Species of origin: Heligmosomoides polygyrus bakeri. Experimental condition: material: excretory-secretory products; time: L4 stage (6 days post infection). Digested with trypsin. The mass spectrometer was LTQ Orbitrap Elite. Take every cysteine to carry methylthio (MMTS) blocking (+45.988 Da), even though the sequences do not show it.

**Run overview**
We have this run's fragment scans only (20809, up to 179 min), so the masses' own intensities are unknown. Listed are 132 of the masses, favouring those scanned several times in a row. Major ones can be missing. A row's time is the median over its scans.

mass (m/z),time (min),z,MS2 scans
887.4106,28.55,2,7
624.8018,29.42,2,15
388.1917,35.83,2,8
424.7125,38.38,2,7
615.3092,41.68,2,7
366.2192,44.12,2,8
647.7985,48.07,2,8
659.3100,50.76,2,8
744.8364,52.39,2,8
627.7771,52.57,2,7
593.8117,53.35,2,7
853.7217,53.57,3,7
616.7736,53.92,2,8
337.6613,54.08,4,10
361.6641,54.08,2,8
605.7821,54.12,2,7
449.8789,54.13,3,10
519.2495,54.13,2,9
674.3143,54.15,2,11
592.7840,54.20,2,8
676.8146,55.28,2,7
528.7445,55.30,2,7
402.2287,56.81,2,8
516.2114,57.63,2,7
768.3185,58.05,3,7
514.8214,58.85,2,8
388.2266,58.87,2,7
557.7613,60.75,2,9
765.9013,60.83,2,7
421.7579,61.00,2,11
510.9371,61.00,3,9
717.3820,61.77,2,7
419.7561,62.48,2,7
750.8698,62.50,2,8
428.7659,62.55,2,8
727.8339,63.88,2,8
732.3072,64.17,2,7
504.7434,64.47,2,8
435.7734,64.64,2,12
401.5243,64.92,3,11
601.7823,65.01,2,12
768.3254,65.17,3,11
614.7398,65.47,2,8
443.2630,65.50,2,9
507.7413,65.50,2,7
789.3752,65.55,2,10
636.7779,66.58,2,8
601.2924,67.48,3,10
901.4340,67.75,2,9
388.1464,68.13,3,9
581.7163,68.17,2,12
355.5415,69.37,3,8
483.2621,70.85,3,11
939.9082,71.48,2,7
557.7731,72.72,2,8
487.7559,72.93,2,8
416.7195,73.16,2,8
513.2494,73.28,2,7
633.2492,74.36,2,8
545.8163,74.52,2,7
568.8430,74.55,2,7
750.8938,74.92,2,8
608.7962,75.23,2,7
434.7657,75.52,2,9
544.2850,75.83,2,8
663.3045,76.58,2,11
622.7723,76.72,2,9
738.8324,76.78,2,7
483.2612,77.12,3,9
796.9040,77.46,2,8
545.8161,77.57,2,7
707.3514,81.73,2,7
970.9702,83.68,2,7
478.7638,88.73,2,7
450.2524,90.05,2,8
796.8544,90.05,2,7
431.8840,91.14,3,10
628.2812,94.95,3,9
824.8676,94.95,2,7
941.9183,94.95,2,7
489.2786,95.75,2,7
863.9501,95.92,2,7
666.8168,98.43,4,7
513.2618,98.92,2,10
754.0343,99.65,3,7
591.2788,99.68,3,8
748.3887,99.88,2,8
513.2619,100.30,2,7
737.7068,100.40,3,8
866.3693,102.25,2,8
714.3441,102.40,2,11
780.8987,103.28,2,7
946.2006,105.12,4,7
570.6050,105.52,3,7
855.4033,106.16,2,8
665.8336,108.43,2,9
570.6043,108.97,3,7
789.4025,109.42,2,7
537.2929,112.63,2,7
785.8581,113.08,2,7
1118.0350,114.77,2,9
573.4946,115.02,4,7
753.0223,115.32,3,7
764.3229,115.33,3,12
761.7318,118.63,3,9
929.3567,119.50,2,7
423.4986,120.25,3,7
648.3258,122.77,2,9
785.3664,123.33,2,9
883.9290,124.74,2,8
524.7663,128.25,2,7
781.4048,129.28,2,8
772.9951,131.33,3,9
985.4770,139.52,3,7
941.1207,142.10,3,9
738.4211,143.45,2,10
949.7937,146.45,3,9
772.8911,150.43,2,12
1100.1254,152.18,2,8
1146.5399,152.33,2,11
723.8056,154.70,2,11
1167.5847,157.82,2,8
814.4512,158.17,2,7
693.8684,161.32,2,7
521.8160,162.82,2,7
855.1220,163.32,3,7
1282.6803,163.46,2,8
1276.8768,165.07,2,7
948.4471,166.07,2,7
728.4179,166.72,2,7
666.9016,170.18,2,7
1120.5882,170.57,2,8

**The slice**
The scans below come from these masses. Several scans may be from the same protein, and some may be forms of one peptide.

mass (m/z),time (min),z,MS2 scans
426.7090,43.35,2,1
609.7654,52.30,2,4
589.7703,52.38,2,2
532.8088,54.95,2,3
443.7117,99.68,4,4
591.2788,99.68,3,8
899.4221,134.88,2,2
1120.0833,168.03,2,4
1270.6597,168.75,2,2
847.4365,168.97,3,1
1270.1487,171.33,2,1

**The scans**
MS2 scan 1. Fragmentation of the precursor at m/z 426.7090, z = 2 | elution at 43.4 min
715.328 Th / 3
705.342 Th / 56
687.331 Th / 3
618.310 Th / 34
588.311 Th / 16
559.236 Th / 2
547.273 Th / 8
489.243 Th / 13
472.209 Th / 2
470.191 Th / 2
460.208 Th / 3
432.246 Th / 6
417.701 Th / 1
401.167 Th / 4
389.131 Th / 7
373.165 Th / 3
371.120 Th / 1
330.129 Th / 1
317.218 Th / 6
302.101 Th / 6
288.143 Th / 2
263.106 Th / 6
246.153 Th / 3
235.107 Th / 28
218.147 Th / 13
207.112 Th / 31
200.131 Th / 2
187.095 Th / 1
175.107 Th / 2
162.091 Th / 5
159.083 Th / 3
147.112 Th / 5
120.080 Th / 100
Peak labels: 147.112 -> y1 +K; 218.147 -> y2 +A; 317.218 -> y3 +V; 432.246 -> y4 +D; 547.273 -> y5 +D; 618.310 -> y6 +A; 705.342 -> y7 +S; 235.107 -> b2 +FS; 687.331 -> y7-18; 207.112 -> a2; 417.701 -> prec-18^2+; 302.101 -> internal ADD; 330.129 -> internal DDV; 389.131 -> internal SADD; 401.167 -> internal ADDV; 120.080 -> imm F
Candidate: FSADDVAK
Estimated probability: 99%
Other contenders: none found

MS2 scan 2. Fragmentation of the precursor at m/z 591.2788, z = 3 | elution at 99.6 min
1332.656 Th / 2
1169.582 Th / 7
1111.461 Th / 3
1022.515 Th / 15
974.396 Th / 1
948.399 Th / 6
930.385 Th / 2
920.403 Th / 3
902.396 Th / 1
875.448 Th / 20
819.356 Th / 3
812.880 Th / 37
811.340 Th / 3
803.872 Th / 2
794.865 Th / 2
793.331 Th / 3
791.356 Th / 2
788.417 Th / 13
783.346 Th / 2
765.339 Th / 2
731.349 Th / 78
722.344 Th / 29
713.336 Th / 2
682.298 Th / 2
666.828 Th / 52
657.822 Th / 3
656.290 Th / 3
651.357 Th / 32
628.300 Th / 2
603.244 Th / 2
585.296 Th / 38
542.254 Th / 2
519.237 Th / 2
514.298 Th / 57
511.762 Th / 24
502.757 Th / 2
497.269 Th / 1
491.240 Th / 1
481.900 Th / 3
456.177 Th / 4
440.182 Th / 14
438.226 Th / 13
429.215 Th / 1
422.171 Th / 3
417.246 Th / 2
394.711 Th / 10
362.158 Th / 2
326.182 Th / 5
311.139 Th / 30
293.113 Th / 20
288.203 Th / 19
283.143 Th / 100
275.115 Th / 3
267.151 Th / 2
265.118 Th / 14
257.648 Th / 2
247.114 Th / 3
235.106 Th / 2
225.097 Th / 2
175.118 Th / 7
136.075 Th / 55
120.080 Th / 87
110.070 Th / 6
Peak labels: 175.118 -> y1 +R; 288.203 -> y2 +L; 417.246 -> y3 +E; 514.298 -> y4 +P; 651.357 -> y5 +H; 326.182 -> y5^2+; 788.417 -> y6 +H; 394.711 -> y6^2+; 875.448 -> y7 +S; 438.226 -> y7^2+; 1022.515 -> y8 +F; 511.762 -> y8^2+; 1169.582 -> y9 +F; 585.296 -> y9^2+; 1332.656 -> y10 +Y; 666.828 -> y10^2+; 731.349 -> y11^2+ +E; 812.880 -> y12^2+ +Y; 542.254 -> y12^3+; 311.139 -> b2 +FY; 440.182 -> b3 +E; 603.244 -> b4 +Y; 497.269 -> y4-17; 502.757 -> y8-18^2+; 657.822 -> y10-18^2+; 722.344 -> y11-18^2+; 803.872 -> y12-18^2+; 422.171 -> b3-18; 283.143 -> a2; 225.097 -> internal SH; 235.106 -> internal FS; 265.118 -> internal YE-28; 293.113 -> internal YE; 362.158 -> internal SHH; 456.177 -> internal YEY; 519.237 -> internal FFSH; 110.070 -> imm H; 120.080 -> imm F; 136.075 -> imm Y
Candidate: FYEYFFSHHPELR
Estimated probability: 99%
Other contenders: none found

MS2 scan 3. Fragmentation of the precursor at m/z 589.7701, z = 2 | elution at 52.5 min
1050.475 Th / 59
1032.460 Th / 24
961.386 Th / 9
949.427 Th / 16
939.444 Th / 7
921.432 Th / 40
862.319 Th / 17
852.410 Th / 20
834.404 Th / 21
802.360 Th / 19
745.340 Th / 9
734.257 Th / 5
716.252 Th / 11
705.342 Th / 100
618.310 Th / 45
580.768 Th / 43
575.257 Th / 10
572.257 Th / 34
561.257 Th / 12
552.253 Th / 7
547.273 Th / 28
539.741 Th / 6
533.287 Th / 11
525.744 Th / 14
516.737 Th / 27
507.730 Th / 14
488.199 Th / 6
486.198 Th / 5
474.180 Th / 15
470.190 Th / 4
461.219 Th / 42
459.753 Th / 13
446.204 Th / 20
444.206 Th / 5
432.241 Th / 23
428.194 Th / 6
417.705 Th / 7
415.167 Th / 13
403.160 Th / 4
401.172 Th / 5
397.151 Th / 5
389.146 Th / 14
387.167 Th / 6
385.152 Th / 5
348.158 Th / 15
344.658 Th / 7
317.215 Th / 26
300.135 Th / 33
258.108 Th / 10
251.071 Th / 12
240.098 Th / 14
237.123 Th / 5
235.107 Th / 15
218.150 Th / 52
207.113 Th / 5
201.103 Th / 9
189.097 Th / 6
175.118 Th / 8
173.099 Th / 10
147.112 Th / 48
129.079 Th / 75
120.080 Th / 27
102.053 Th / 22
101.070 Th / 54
Compared with scan 1, this peptide measures about 326.12 Da heavier. The peaks in common include scan 1's y1, y2, y3, y4, y5, y6 and y7.
Peak labels: 147.112 -> y1 +K; 218.150 -> y2 +A; 317.215 -> y3 +V; 432.241 -> y4 +D; 547.273 -> y5 +D; 618.310 -> y6 +A; 705.342 -> y7 +S; 852.410 -> y8 +F; 921.432 -> y9 +S(-h2o); 461.219 -> y9^2+; 1050.475 -> y10 +E; 525.744 -> y10^2+; 561.257 -> y11^2+ +A; 258.108 -> b3 +GAE; 862.319 -> b9; 961.386 -> b10 +V; 344.658 -> y7-17^2+; 834.404 -> y8-18; 417.705 -> y8-18^2+; 1032.460 -> y10-18; 516.737 -> y10-18^2+; 552.253 -> y11-18^2+; 240.098 -> b3-18; 101.070 -> a2; 580.768 -> prec-18^2+; 207.113 -> internal FS-28; 235.107 -> internal FS; 120.080 -> imm F
Candidate: GAES(-h2o)FSADDVAK
Estimated probability: 80%
Other contenders: GAE(-h2o)SFSADDVAK, probability 5%
The peaks do not settle the modification site.

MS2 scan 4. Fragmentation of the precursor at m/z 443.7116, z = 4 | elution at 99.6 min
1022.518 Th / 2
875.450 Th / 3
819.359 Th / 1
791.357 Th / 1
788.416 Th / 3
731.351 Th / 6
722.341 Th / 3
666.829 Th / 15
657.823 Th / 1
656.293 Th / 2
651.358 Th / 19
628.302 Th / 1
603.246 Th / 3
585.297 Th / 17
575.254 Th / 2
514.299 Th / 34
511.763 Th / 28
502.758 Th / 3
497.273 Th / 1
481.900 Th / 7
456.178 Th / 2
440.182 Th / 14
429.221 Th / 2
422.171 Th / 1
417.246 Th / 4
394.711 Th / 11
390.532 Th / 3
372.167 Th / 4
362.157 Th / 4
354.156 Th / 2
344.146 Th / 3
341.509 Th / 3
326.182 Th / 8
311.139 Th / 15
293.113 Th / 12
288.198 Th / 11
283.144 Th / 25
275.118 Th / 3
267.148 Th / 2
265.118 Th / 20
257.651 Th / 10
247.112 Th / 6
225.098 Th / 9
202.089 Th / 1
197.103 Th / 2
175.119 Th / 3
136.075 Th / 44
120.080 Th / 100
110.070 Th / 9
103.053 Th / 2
The same neutral mass as scan 2, at another charge and at about the same time. The peaks in common include that scan's y6, y6^2+, y7, y8, y8^2+, y9^2+, y10^2+ and y11^2+.
Peak labels: 175.119 -> y1 +R; 417.246 -> y3 +EL; 514.299 -> y4 +P; 257.651 -> y4^2+; 651.358 -> y5 +H; 326.182 -> y5^2+; 788.416 -> y6 +H; 394.711 -> y6^2+; 875.450 -> y7 +S; 1022.518 -> y8 +F; 511.763 -> y8^2+; 341.509 -> y8^3+; 585.297 -> y9^2+ +F; 390.532 -> y9^3+; 666.829 -> y10^2+ +Y; 731.351 -> y11^2+ +E; 311.139 -> b2 +FY; 440.182 -> b3 +E; 603.246 -> b4 +Y; 497.273 -> y4-17; 429.221 -> y7-18^2+; 502.758 -> y8-18^2+; 657.823 -> y10-18^2+; 722.341 -> y11-18^2+; 422.171 -> b3-18; 283.144 -> a2; 575.254 -> a4; 197.103 -> internal SH-28; 225.098 -> internal SH; 265.118 -> internal YE-28; 293.113 -> internal YE; 344.146 -> internal SHH-18; 354.156 -> internal FSH-18; 362.157 -> internal SHH; 372.167 -> internal FSH; 456.178 -> internal YEY; 110.070 -> imm H; 120.080 -> imm F; 136.075 -> imm Y
Candidate: FYEYFFSHHPELR
Estimated probability: 99%
Other contenders: none found

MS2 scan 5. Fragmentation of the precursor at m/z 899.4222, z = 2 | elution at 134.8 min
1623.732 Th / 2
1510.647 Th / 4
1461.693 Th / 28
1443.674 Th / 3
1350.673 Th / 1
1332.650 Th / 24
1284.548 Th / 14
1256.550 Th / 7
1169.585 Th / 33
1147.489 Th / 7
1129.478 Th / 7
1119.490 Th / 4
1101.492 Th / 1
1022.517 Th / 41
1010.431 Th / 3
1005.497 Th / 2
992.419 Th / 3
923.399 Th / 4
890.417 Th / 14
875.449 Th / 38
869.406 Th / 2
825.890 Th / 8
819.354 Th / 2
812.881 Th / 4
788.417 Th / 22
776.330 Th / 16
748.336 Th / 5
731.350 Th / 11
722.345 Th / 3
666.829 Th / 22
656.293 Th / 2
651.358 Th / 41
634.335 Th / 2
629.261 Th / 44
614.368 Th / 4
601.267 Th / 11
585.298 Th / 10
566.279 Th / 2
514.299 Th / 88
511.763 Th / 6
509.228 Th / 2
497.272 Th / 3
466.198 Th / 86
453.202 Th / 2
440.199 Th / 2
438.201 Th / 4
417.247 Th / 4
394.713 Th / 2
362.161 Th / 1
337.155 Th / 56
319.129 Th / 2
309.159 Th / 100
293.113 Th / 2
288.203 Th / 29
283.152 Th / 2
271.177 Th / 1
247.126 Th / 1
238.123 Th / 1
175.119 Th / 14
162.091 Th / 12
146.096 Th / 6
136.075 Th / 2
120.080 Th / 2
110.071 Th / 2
Relative to scan 4, the neutral mass is about 26.01 Da heavier. Recurring here: scan 4's y6, y6^2+, y7, y8, y8^2+, y9^2+, y10^2+ and y11^2+. Moved by the same mass: that scan's b2 to 337.155, b3 to 466.198, b4 to 629.261.
Peak labels: 175.119 -> y1 +R; 288.203 -> y2 +L; 417.247 -> y3 +E; 514.299 -> y4 +P; 651.358 -> y5 +H; 788.417 -> y6 +H; 394.713 -> y6^2+; 875.449 -> y7 +S; 1022.517 -> y8 +F; 511.763 -> y8^2+; 1169.585 -> y9 +F; 585.298 -> y9^2+; 1332.650 -> y10 +Y; 666.829 -> y10^2+; 1461.693 -> y11 +E; 731.350 -> y11^2+; 812.881 -> y12^2+ +Y; 337.155 -> b2 +(+26)-FY; 466.198 -> b3 +E; 629.261 -> b4 +Y; 776.330 -> b5 +F; 923.399 -> b6 +F; 1010.431 -> b7 +S; 1147.489 -> b8 +H; 1284.548 -> b9 +H; 1510.647 -> b11 +PE; 1623.732 -> b12 +L; 271.177 -> y2-17; 497.272 -> y4-17; 634.335 -> y5-17; 1005.497 -> y8-17; 1443.674 -> y11-18; 722.345 -> y11-18^2+; 992.419 -> b7-18; 1129.478 -> b8-18; 146.096 -> a1; 309.159 -> a2; 438.201 -> a3; 601.267 -> a4; 748.336 -> a5; 1119.490 -> a8; 1256.550 -> a9; 890.417 -> prec-18^2+; 293.113 -> internal YE; 509.228 -> internal FSHH; 110.071 -> imm H; 120.080 -> imm F; 136.075 -> imm Y
Candidate: (+26)-FYEYFFSHHPELR
Estimated probability: 90%
Other contenders: none found

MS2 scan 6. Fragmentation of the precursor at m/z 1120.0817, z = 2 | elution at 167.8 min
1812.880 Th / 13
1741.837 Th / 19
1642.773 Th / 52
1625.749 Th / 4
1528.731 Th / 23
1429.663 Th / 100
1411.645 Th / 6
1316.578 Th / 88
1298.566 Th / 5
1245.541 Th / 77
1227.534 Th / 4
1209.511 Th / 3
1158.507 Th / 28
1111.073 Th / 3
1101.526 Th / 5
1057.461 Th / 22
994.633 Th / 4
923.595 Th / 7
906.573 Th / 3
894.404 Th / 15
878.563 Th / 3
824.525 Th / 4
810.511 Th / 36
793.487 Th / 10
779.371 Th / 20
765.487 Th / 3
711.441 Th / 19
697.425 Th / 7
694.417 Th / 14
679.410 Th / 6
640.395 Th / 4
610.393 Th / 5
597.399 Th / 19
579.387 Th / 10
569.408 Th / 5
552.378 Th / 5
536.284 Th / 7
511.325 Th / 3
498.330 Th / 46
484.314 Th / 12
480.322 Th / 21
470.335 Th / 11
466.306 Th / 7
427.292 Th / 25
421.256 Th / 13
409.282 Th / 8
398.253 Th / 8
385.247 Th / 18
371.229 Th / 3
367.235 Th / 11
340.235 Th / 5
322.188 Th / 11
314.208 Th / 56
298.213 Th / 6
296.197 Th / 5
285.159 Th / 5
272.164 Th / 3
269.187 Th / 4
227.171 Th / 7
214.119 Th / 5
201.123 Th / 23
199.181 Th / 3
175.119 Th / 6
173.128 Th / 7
Peak labels: 175.119 -> y1 +R; 322.188 -> y2 +F; 421.256 -> y3 +V; 536.284 -> y4 +D; 779.371 -> y6 +NE; 894.404 -> y7 +D; 1057.461 -> y8 +Y; 1158.507 -> y9 +T; 1245.541 -> y10 +S; 1316.578 -> y11 +A; 1429.663 -> y12 +L; 1528.731 -> y13 +V; 1642.773 -> y14 +N; 1741.837 -> y15 +V; 1812.880 -> y16 +A; 201.123 -> b2 +SL; 314.208 -> b3 +L; 427.292 -> b4 +L; 498.330 -> b5 +A; 597.399 -> b6 +V; 711.441 -> b7 +N; 810.511 -> b8 +V; 923.595 -> b9 +L; 994.633 -> b10 +A; 1227.534 -> y10-18; 1298.566 -> y11-18; 1411.645 -> y12-18; 1625.749 -> y14-17; 296.197 -> b3-18; 409.282 -> b4-18; 480.322 -> b5-18; 579.387 -> b6-18; 694.417 -> b7-17; 793.487 -> b8-17; 906.573 -> b9-17; 173.128 -> a2; 470.335 -> a5; 1111.073 -> prec-18^2+; 214.119 -> internal VN; 272.164 -> internal LAS; 298.213 -> internal LLA; 371.229 -> internal VLAS
Candidate: SLLLAVNVLASTYDNEDVFR
Estimated probability: 99%
Other contenders: none found

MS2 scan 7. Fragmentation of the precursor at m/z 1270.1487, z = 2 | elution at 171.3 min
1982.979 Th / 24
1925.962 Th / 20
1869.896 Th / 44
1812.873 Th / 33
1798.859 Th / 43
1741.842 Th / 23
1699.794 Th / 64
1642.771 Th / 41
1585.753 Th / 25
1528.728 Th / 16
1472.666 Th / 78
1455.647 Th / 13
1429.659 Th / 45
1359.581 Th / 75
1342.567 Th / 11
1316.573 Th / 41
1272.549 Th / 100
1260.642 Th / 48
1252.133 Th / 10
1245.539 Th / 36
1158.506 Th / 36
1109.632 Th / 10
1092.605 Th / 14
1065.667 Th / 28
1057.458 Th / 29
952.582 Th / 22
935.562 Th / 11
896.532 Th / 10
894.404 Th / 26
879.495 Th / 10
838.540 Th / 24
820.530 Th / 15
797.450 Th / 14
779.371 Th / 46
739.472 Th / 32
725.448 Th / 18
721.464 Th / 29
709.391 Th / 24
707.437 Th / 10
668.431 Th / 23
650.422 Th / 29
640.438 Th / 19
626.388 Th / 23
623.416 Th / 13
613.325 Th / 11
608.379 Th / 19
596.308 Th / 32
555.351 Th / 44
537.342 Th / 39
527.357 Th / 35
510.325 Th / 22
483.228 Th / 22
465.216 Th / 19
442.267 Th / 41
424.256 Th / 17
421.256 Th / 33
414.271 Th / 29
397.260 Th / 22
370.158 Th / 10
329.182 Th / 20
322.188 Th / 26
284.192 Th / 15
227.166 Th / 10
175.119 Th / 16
Peak labels: 175.119 -> y1 +R; 322.188 -> y2 +F; 421.256 -> y3 +V; 779.371 -> y6 +NED; 1057.458 -> y8 +YD; 1158.506 -> y9 +T; 1245.539 -> y10 +S; 1316.573 -> y11 +A; 1429.659 -> y12 +L; 1528.728 -> y13 +V; 1642.771 -> y14 +N; 1741.842 -> y15 +V; 1812.873 -> y16 +A; 1925.962 -> y17 +L; 613.325 -> b6; 797.450 -> b8 +LA; 1109.632 -> b11 +VNV; 596.308 -> b6-17; 709.391 -> b7-17; 879.495 -> b9-17; 1092.605 -> b11-17; 1260.642 -> prec-18^2+
Candidate: QGNSLLLAVNVLASTYDNEDVFR isolated at M+1
Estimated probability: 99%
Other contenders: none found

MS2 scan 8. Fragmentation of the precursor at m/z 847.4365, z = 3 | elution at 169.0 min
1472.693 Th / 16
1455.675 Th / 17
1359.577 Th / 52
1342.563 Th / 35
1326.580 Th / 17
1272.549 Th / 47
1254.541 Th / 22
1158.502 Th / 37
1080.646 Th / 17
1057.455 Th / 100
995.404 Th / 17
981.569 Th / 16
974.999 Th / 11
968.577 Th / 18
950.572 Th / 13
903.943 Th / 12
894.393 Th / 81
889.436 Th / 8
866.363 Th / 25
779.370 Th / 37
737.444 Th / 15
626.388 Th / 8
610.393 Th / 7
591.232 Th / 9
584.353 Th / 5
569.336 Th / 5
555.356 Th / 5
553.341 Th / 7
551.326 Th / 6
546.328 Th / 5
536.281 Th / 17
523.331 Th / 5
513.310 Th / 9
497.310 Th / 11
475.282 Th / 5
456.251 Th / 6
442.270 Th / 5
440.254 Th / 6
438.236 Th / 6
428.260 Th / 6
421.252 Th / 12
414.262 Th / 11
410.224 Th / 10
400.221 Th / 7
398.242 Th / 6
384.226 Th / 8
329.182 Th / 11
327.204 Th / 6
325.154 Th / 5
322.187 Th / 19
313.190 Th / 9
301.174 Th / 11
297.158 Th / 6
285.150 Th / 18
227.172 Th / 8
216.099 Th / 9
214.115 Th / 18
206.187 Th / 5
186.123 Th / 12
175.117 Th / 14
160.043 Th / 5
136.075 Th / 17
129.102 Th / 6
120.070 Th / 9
Peak labels: 175.117 -> y1 +R; 322.187 -> y2 +F; 421.252 -> y3 +V; 536.281 -> y4 +D; 779.370 -> y6 +NE; 894.393 -> y7 +D; 1057.455 -> y8 +Y; 1158.502 -> y9 +T; 327.204 -> internal NVL; 384.226 -> internal AVNV; 136.075 -> imm Y
Candidate: QGNSLLLAVNVLASTYDNEDVFR isolated at M+2
Estimated probability: 85%
Other contenders: none found

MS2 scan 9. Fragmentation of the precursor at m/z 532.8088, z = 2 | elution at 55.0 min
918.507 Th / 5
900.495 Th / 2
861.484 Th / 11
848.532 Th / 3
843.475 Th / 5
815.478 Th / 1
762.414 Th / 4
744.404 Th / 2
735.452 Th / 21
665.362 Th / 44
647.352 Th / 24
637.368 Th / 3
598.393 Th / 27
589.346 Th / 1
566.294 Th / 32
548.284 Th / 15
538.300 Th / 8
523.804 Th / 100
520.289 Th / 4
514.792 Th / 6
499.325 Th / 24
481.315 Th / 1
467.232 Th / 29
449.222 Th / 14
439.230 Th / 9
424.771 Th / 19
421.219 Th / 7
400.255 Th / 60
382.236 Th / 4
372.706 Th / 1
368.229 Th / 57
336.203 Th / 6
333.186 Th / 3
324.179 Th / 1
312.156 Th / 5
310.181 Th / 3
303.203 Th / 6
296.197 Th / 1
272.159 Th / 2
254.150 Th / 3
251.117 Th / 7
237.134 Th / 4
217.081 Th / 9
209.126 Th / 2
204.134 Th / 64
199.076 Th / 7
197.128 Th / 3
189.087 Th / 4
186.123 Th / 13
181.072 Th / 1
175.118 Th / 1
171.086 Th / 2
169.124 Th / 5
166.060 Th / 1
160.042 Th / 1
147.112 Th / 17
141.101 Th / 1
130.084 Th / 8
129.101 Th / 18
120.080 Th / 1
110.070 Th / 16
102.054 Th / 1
Peak labels: 147.112 -> y1 +K; 204.134 -> y2 +G; 303.203 -> y3 +V; 400.255 -> y4 +P; 499.325 -> y5 +V; 598.393 -> y6 +V; 735.452 -> y7 +H; 368.229 -> y7^2+; 848.532 -> y8 +L; 424.771 -> y8^2+; 217.081 -> b2 +ES; 566.294 -> b5 +LHV; 665.362 -> b6 +V; 333.186 -> b6^2+; 762.414 -> b7 +P; 861.484 -> b8 +V; 918.507 -> b9 +G; 129.101 -> y1-18; 130.084 -> y1-17; 186.123 -> y2-18; 312.156 -> b3-18; 548.284 -> b5-18; 647.352 -> b6-18; 324.179 -> b6-18^2+; 744.404 -> b7-18; 372.706 -> b7-18^2+; 843.475 -> b8-18; 900.495 -> b9-18; 102.054 -> a1; 189.087 -> a2; 538.300 -> a5; 637.368 -> a6; 523.804 -> prec-18^2+; 197.128 -> internal VP; 237.134 -> internal HV; 254.150 -> internal PVG; 296.197 -> internal VVP; 336.203 -> internal HVV; 110.070 -> imm H
Candidate: ESLHVVPVGK
Estimated probability: 99%
Other contenders: none found

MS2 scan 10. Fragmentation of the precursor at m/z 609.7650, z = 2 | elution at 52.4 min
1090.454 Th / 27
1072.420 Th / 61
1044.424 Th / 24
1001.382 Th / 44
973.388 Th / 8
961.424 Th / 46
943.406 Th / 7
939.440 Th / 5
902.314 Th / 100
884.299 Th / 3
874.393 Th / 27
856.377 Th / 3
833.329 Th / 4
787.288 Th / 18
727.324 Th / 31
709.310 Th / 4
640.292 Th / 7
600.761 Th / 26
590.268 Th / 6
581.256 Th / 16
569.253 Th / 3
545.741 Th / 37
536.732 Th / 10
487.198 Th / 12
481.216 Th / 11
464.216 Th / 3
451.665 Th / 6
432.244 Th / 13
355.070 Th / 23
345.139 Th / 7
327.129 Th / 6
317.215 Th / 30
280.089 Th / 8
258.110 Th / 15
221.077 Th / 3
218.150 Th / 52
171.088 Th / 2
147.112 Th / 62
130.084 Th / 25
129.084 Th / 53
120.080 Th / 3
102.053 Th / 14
Compared with scan 1, this peptide measures about 366.11 Da heavier. Shared peaks include scan 1's y1, y2, y3 and y4.
Peak labels: 147.112 -> y1 +K; 218.150 -> y2 +A; 317.215 -> y3 +V; 432.244 -> y4 +D; 569.253 -> y5 +D(na); 640.292 -> y6 +A; 727.324 -> y7 +S; 874.393 -> y8 +F; 961.424 -> y9 +S; 481.216 -> y9^2+; 1090.454 -> y10 +E; 545.741 -> y10^2+; 581.256 -> y11^2+ +A; 258.110 -> b3 +GAE; 345.139 -> b4 +S; 787.288 -> b8; 902.314 -> b9 +D; 1001.382 -> b10 +V; 1072.420 -> b11 +A; 130.084 -> y1-17; 709.310 -> y7-18; 856.377 -> y8-18; 943.406 -> y9-18; 536.732 -> y10-18^2+; 327.129 -> b4-18; 884.299 -> b9-18; 973.388 -> a10; 1044.424 -> a11; 600.761 -> prec-18^2+; 120.080 -> imm F
Candidate: GAESFSADDVAK + a sodium ion in place of a proton (+21.982 Da) (site open)
Estimated probability: 90%
Other contenders: none found

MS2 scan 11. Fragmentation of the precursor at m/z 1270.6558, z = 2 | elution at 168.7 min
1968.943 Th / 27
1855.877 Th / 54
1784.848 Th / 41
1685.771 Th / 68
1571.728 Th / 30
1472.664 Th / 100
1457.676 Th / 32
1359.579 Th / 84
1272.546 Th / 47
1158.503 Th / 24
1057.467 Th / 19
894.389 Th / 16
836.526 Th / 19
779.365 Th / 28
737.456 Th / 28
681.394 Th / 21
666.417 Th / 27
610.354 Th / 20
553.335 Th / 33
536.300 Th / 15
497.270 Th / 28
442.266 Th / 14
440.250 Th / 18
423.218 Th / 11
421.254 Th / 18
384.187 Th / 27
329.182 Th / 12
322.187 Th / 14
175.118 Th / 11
Peak labels: 175.118 -> y1 +R; 322.187 -> y2 +F; 421.254 -> y3 +V; 779.365 -> y6 +NED; 894.389 -> y7 +D; 1057.467 -> y8 +Y; 1158.503 -> y9 +T
Candidate: QGNSLLLAVNVLASTYDNEDVFR isolated at M+2
Estimated probability: 85%
Other contenders: none found

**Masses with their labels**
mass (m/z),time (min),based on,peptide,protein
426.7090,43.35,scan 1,FSADDVAK,GLOBIN domain-containing protein (A0A183FL83)
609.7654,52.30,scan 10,"GAESFSADDVAK plus a sodium ion in place of a proton (+21.982 Da), site not determined",GLOBIN domain-containing protein (A0A183FL83)
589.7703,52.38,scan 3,GAES(-h2o)FSADDVAK (site uncertain),GLOBIN domain-containing protein (A0A183FL83)
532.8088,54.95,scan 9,ESLHVVPVGK,GLOBIN domain-containing protein (A0A183FL83)
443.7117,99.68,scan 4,FYEYFFSHHPELR,GLOBIN domain-containing protein (A0A183FL83)
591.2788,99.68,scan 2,FYEYFFSHHPELR,GLOBIN domain-containing protein (A0A183FL83)
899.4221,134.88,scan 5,(+26)-FYEYFFSHHPELR,GLOBIN domain-containing protein (A0A183FL83)
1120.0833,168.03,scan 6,SLLLAVNVLASTYDNEDVFR,GLOBIN domain-containing protein (A0A183FL83)
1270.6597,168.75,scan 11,QGNSLLLAVNVLASTYDNEDVFR isolated at M+2,GLOBIN domain-containing protein (A0A183FL83)
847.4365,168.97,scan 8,QGNSLLLAVNVLASTYDNEDVFR isolated at M+2,GLOBIN domain-containing protein (A0A183FL83)
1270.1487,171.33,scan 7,QGNSLLLAVNVLASTYDNEDVFR isolated at M+1,GLOBIN domain-containing protein (A0A183FL83)

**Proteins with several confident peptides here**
- Scans 1, 2, 3, 4, 5, 6, 7, 8, 9, 10 and 11: 6 peptides of GLOBIN domain-containing protein (HPBE_LOCUS7986, A0A183FL83). These scans cover residues 2-11, 22-34, 39-50 and 57-79 of its 148 residues.